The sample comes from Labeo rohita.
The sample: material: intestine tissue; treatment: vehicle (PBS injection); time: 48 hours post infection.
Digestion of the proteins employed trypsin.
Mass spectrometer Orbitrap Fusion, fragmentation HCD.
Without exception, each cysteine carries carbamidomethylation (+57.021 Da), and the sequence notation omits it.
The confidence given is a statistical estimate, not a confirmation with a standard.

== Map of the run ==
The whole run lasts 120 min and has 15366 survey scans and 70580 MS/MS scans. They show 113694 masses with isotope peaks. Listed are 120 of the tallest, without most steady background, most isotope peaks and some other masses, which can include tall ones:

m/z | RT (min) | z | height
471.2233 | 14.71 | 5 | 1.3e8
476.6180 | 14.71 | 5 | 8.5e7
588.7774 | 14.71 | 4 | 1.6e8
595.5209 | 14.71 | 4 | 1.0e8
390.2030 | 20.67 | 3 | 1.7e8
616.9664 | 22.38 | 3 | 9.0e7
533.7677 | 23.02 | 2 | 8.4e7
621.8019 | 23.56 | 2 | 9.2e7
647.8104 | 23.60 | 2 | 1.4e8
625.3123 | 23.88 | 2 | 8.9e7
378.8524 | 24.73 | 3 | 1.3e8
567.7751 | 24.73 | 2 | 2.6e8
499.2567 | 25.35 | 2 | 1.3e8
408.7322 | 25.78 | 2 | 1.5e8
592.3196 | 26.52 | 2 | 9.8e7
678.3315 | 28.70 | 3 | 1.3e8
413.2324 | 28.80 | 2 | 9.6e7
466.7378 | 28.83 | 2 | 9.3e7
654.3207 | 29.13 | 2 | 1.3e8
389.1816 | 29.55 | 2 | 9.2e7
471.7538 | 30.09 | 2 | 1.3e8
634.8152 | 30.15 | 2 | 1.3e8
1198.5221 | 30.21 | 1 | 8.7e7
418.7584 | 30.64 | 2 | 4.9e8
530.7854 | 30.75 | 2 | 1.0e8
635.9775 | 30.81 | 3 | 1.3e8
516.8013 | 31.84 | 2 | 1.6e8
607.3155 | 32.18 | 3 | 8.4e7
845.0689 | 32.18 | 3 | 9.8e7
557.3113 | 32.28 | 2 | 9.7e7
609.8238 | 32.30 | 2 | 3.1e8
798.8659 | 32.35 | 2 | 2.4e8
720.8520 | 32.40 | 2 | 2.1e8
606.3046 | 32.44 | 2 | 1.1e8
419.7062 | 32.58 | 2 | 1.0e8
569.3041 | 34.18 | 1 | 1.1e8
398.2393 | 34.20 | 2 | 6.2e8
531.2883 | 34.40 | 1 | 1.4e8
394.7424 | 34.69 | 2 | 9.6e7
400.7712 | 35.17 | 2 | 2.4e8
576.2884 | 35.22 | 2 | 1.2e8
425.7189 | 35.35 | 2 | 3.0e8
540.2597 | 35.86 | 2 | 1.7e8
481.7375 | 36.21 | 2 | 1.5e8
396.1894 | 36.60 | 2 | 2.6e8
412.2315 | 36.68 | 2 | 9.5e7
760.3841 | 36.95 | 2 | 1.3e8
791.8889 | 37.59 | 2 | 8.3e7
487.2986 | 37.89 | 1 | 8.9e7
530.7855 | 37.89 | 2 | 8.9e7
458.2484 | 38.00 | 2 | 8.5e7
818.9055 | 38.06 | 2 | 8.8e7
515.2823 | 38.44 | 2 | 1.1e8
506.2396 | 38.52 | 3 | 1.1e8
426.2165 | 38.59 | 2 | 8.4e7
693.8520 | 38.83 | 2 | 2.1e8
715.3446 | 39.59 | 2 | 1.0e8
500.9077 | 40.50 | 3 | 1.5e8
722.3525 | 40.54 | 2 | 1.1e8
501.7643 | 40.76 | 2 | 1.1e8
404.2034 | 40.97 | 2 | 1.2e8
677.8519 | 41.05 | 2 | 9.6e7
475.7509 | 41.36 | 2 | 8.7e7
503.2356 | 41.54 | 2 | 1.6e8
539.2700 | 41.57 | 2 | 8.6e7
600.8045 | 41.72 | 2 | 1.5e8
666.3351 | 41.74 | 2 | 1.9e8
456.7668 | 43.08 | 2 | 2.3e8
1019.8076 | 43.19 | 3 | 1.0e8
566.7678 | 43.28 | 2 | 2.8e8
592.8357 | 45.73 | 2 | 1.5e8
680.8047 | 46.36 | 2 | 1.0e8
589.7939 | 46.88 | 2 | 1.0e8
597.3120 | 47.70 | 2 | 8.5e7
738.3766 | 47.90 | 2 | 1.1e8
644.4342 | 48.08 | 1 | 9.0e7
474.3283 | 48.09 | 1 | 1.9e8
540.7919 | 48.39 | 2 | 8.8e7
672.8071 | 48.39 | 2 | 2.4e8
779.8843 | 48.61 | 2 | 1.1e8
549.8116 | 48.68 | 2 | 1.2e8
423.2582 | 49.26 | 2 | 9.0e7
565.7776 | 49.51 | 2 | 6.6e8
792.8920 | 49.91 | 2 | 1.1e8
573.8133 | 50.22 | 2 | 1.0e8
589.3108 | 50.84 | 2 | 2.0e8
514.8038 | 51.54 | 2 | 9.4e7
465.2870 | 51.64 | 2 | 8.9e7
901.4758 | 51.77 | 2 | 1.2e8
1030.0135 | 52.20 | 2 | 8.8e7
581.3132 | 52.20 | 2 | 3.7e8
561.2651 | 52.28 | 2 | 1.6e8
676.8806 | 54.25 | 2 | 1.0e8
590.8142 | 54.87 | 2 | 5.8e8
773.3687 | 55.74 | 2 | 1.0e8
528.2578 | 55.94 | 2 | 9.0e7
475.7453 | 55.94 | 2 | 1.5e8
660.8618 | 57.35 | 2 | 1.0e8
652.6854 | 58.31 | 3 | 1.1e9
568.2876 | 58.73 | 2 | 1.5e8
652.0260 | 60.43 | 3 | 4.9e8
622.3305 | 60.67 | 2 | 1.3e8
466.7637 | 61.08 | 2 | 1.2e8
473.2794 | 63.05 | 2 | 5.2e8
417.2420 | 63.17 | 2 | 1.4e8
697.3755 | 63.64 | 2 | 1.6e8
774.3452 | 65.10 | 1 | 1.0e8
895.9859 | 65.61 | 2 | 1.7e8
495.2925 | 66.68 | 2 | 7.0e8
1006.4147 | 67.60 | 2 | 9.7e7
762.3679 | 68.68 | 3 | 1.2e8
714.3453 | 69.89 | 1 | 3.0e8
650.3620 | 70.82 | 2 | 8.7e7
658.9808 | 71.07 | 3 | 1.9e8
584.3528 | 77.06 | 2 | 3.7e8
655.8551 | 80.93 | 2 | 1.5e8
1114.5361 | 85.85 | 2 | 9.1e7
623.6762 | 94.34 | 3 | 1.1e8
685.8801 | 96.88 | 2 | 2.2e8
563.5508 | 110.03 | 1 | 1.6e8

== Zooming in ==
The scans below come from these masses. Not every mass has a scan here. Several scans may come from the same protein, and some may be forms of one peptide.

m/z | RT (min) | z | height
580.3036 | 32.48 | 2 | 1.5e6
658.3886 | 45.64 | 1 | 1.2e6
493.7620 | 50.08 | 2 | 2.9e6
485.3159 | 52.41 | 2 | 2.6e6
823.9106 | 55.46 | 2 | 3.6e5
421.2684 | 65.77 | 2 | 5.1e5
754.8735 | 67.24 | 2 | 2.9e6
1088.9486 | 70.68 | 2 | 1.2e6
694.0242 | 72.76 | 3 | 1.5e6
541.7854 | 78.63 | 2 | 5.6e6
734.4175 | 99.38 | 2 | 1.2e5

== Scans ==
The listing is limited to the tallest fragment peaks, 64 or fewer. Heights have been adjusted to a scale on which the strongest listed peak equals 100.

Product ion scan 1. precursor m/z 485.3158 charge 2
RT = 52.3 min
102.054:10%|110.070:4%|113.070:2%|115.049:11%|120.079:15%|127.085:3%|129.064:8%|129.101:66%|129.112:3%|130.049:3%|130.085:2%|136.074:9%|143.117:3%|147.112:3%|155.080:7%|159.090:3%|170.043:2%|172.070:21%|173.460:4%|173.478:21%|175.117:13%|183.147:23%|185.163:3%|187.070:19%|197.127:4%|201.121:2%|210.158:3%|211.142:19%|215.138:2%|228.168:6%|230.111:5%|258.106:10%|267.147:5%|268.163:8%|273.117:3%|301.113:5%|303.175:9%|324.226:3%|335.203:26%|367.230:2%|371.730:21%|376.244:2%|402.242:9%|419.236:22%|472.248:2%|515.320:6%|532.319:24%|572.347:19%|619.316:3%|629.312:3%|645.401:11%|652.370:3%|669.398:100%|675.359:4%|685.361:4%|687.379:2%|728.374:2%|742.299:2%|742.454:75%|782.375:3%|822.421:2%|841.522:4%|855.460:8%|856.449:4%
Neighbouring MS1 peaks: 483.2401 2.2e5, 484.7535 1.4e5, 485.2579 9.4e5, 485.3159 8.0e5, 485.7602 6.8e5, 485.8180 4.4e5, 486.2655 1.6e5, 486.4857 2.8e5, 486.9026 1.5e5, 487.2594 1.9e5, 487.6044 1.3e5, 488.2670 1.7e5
Ion assignments: 120.079 = immonium F, 129.112 = immonium R, 175.117 = y1, 210.158 = b2-H2O, 211.142 = b2-NH3, 228.168 = b2, 324.226 = internal PII, 371.730 = y6++, 419.236 = y3, 532.319 = y4, 645.401 = y5, 742.454 = y6, 841.522 = y7
Leading candidate: KVPIIPFR (confident)
From: Interleukin family protein (ROHU_023479, A0A498MSP0)

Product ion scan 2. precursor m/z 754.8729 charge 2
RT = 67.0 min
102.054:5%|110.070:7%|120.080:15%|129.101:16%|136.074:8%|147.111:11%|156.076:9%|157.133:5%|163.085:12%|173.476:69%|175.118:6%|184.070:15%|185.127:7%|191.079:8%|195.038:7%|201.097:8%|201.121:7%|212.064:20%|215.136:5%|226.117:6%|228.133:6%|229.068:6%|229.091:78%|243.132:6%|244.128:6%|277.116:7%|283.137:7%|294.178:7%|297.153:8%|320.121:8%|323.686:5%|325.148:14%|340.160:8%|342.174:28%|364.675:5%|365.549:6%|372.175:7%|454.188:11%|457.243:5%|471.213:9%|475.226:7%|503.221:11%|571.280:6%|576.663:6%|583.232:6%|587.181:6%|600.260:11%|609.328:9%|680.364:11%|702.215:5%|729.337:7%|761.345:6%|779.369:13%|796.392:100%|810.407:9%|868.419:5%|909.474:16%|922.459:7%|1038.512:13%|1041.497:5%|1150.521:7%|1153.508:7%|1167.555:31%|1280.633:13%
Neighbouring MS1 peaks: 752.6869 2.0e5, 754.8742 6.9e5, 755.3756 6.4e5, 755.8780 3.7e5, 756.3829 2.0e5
Ion assignments: 102.054 = immonium E, 120.080 = immonium F, 129.101 = y1-H2O, 136.074 = immonium Y, 147.111 = y1, 201.097 = a2, 212.064 = b2-NH3, 215.136 = internal IE-CO, 226.117 = internal PQ, 228.133 = internal NI, 229.091 = b2, 243.132 = internal IE, 294.178 = y2, 325.148 = b3-NH3, 340.160 = internal PQN, 342.174 = b3, 372.175 = internal IEE, 454.188 = b4-NH3, 457.243 = y3, 471.213 = b4, 503.221 = internal PQNY, 571.280 = y4, 583.232 = b5-NH3, 600.260 = b5, 779.369 = y6-NH3, 796.392 = y6, 909.474 = y7, 1038.512 = y8, 1150.521 = y9-NH3, 1167.555 = y9, 1280.633 = y10
Leading candidate: NNIEEIPQNYFK (confident)
From: Interleukin family protein (ROHU_023479, A0A498MSP0)

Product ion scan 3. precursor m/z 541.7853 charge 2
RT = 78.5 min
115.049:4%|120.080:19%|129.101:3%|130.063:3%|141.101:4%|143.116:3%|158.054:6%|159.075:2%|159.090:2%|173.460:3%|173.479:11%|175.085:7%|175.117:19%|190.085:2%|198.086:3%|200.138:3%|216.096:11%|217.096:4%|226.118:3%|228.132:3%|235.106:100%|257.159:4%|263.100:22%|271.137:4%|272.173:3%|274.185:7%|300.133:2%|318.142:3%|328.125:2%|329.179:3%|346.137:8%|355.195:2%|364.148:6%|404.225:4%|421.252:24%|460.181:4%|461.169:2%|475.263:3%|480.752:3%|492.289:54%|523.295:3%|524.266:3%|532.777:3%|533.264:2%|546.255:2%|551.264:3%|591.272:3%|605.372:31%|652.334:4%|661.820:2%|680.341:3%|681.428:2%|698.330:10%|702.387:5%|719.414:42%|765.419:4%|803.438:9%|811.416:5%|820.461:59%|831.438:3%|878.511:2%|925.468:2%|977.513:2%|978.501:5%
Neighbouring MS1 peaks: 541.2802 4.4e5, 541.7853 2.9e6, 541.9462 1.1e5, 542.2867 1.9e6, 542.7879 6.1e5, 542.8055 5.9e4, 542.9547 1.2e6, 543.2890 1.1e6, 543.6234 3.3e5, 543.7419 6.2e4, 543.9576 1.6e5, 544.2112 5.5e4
Ion assignments: 120.080 = immonium F, 175.117 = y1, 198.086 = internal TN-H2O, 200.138 = internal NL-CO, 216.096 = internal TN, 228.132 = internal NL, 235.106 = a2, 257.159 = y2-NH3, 263.100 = b2, 274.185 = y2, 329.179 = internal TNL, 346.137 = b3-H2O, 364.148 = b3, 404.225 = y3-NH3, 421.252 = y3, 460.181 = b4-H2O, 475.263 = y4-NH3, 492.289 = y4, 532.777 = precursor-H2O++, 533.264 = precursor-NH3++, 591.272 = b5, 605.372 = y5, 702.387 = y6-NH3, 719.414 = y6, 803.438 = y7-NH3, 820.461 = y7
Leading candidate: DFTNLAFVR (confident)
From: Interleukin family protein (ROHU_023479, A0A498MSP0)

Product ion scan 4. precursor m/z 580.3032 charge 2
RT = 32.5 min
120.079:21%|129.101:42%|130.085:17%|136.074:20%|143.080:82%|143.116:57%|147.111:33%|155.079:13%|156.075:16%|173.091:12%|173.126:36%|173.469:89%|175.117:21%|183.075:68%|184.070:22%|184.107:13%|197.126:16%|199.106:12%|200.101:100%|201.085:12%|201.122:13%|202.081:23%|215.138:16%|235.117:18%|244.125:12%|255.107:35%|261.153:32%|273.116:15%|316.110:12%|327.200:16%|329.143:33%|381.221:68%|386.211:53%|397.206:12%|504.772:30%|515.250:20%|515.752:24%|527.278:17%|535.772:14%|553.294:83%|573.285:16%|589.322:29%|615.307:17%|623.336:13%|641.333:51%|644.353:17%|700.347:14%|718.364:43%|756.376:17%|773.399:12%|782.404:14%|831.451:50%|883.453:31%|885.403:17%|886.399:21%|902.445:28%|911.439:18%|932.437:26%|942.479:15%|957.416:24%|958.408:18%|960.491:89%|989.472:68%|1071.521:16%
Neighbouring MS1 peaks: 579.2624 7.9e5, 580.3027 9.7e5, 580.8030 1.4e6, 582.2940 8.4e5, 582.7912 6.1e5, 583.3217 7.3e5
Ion assignments: 129.101 = y1-H2O, 130.085 = y1-NH3, 147.111 = y1, 183.075 = b2-NH3, 200.101 = b2, 244.125 = y2-NH3, 261.153 = y2, 329.143 = b3, 535.772 = y9-H2O++, 589.322 = y5, 700.347 = y6-H2O, 718.364 = y6, 831.451 = y7, 942.479 = y8-H2O, 960.491 = y8, 1071.521 = y9-NH3
Leading candidate: AQEIETNINK (confident)
From: Paralemmin-3 (H4Q32_011764, A0ABQ8MK87)

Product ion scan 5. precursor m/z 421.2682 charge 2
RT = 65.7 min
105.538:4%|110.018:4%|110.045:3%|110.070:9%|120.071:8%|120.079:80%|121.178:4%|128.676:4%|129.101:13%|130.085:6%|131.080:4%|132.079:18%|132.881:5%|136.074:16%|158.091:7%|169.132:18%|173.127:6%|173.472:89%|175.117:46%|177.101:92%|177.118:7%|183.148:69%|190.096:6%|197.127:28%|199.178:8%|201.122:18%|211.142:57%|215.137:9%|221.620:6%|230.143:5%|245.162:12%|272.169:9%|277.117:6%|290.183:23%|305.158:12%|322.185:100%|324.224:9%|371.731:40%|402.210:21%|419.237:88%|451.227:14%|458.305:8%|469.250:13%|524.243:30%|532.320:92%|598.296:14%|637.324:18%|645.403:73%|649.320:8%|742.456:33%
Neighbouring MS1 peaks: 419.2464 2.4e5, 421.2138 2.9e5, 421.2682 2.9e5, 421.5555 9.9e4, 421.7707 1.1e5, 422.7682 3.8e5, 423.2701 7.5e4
Against scan 1, this peptide measures about 128.10 Da lighter. Shared peaks include scan 1's y1, y3, y4, y5, y6 and y6++.
Ion assignments: 120.079 = immonium F, 158.091 = y1-NH3, 169.132 = a2, 175.117 = y1, 183.148 = internal PI-CO, 197.127 = b2, 211.142 = internal PI, 305.158 = y2-NH3, 322.185 = y2, 324.224 = internal PII, 371.731 = y6++, 402.210 = y3-NH3, 419.237 = y3, 532.320 = y4, 645.403 = y5, 742.456 = y6
Leading candidate: VPIIPFR (confident)
From: Interleukin family protein (ROHU_023479, A0A498MSP0)

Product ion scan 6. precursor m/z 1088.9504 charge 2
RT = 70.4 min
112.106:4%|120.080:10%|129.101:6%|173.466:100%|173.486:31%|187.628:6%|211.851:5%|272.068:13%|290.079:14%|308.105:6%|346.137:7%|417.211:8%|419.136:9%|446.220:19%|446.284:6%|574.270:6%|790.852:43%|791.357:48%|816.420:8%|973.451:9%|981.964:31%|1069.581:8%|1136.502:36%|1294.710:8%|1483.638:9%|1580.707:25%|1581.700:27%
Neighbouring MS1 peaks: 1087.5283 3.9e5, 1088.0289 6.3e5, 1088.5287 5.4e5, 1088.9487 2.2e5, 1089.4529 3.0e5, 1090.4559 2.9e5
Ion assignments: 120.080 = immonium F, 272.068 = b2-H2O, 290.079 = b2, 419.136 = b3-H2O, 790.852 = y13++, 791.357 = y13++ isotope, 1136.502 = y9, 1483.638 = y12, 1580.707 = y13, 1581.700 = y13 isotope
Leading candidate: ECFCPPSYPNALYCENR (fairly confident)
From: Interleukin family protein (ROHU_023479, A0A498MSP0)

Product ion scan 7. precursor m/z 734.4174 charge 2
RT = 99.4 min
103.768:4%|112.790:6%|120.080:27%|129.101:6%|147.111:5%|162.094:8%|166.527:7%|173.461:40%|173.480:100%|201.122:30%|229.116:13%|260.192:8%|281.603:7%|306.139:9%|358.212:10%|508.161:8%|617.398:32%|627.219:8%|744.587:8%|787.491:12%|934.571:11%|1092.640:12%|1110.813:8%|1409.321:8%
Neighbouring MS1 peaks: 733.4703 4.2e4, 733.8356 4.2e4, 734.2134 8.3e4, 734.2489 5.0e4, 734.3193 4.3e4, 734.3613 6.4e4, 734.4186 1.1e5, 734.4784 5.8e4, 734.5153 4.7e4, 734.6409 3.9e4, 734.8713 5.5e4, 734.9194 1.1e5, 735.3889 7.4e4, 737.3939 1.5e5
Ion assignments: 120.080 = immonium F, 129.101 = y1-H2O, 147.111 = y1, 201.122 = a2, 229.116 = b2, 260.192 = y2, 358.212 = internal IPF, 617.398 = y5, 787.491 = y7, 934.571 = y8, 1092.640 = y10
Leading candidate: EVFGTFGIPFLLK (confident)
From: Ubiquitin carboxyl-terminal hydrolase 7 (ROHU_005699, A0A498NBJ7)

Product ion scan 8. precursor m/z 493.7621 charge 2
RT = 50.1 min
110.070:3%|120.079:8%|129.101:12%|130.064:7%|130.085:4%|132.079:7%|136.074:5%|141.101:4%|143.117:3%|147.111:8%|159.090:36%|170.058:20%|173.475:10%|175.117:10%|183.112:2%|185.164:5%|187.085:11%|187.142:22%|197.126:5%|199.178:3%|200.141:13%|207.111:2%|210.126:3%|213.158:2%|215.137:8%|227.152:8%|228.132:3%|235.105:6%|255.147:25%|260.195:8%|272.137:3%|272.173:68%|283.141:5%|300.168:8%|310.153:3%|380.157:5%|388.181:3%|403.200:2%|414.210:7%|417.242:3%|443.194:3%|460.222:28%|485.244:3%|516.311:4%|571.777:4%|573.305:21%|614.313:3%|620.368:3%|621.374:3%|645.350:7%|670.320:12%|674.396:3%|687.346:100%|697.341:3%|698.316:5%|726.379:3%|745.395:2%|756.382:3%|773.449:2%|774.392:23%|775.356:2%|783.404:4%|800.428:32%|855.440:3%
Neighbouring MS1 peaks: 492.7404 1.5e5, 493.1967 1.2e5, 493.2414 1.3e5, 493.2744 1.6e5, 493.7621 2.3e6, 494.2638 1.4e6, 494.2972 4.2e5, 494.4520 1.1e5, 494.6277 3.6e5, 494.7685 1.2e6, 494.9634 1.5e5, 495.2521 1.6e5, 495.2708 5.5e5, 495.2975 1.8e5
Ion assignments: 159.090 = immonium W, 175.117 = y1, 228.132 = internal IN, 272.173 = a2, 300.168 = b2, 403.200 = y3, 414.210 = b3, 443.194 = y4-NH3, 460.222 = y4, 485.244 = precursor-NH3++, 573.305 = y5, 670.320 = y6-NH3, 687.346 = y6, 783.404 = y7-NH3, 800.428 = y7
Leading candidate: WINLGNNR (confident)
From: Interleukin family protein (ROHU_023479, A0A498MSP0)

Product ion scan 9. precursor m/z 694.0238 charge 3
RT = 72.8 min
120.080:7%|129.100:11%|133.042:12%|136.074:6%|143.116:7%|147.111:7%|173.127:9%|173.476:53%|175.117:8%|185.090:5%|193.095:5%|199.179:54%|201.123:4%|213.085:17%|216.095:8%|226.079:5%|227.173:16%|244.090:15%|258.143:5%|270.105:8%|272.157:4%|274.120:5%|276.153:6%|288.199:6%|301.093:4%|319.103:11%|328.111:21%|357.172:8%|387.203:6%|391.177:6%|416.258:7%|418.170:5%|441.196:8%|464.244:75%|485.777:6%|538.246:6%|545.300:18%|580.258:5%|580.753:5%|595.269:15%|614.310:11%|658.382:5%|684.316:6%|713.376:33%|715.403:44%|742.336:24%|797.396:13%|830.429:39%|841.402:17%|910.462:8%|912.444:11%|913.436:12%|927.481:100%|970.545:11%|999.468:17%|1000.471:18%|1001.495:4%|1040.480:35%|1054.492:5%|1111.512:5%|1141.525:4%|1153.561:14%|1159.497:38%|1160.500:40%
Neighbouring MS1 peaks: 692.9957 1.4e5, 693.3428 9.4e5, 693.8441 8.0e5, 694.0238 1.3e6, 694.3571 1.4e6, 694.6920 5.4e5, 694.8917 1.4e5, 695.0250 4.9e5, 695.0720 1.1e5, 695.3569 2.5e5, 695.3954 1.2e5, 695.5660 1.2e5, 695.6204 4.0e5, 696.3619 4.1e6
Ion assignments: 175.117 = y1, 185.090 = internal PD-CO, 213.085 = internal PD, 216.095 = a2, 226.079 = b2-H2O, 244.090 = b2, 258.143 = internal KE, 270.105 = internal PDG, 288.199 = y2, 328.111 = internal PDD, 357.172 = b3, 416.258 = y3, 441.196 = internal EVPD, 464.244 = y8++, 538.246 = internal PDDLP, 545.300 = y4, 614.310 = b5, 658.382 = y5, 713.376 = b6, 715.403 = y6, 830.429 = y7, 910.462 = y8-NH3, 927.481 = y8, 1040.480 = b9, 1153.561 = b10
Leading candidate: NELKEVPDDLPDGLEQLR (confident)
From: Interleukin family protein (ROHU_023479, A0A498MSP0)

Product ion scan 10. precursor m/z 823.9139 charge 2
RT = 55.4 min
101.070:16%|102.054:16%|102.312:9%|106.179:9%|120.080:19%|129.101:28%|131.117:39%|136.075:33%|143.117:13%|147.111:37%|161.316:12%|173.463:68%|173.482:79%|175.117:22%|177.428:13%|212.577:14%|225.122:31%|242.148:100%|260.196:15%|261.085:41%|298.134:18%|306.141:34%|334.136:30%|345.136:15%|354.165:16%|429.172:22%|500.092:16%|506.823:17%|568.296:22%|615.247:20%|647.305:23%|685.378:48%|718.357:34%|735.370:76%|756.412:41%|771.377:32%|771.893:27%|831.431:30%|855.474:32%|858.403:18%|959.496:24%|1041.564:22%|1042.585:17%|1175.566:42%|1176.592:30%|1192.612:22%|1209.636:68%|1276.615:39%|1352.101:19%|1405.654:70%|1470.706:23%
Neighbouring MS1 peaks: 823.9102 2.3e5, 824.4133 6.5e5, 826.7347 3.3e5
Ion assignments: 101.070 = immonium Q, 102.054 = immonium E, 129.101 = y1-H2O, 147.111 = y1, 225.122 = b2-NH3, 242.148 = b2, 260.196 = y2, 345.136 = internal SEQ, 354.165 = b3-NH3, 718.357 = y6, 831.431 = y7, 959.496 = y8, 1175.566 = y10, 1276.615 = y11, 1405.654 = y12
Leading candidate: LQETSEQLAEEELK (confident)
From: Paralemmin-3 (H4Q32_011764, A0ABQ8MK87)

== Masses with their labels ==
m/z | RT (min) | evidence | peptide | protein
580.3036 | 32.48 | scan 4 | AQEIETNINK | Paralemmin-3 (A0ABQ8MK87)
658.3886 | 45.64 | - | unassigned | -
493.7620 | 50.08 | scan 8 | WINLGNNR | Interleukin family protein (A0A498MSP0)
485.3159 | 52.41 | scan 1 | KVPIIPFR | Interleukin family protein (A0A498MSP0)
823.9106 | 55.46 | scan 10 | LQETSEQLAEEELK | Paralemmin-3 (A0ABQ8MK87)
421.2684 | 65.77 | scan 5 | VPIIPFR | Interleukin family protein (A0A498MSP0)
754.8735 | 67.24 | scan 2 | NNIEEIPQNYFK | Interleukin family protein (A0A498MSP0)
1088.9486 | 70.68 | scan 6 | ECFCPPSYPNALYCENR | Interleukin family protein (A0A498MSP0)
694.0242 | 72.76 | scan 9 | NELKEVPDDLPDGLEQLR | Interleukin family protein (A0A498MSP0)
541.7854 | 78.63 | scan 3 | DFTNLAFVR | Interleukin family protein (A0A498MSP0)
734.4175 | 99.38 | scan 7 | EVFGTFGIPFLLK | Ubiquitin carboxyl-terminal hydrolase 7 (A0A498NBJ7)

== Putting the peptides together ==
- Scans 1, 2, 3, 5, 6, 8 and 9: 7 peptides of Interleukin family protein (ROHU_023479, A0A498MSP0). These scans cover residues 78-94, 98-105, 132-139, 162-179 and 254-274 of its 647 residues.
- Scans 4 and 10: 2 peptides of Paralemmin-3 (H4Q32_011764, A0ABQ8MK87). These scans cover residues 74-97 of its 491 residues.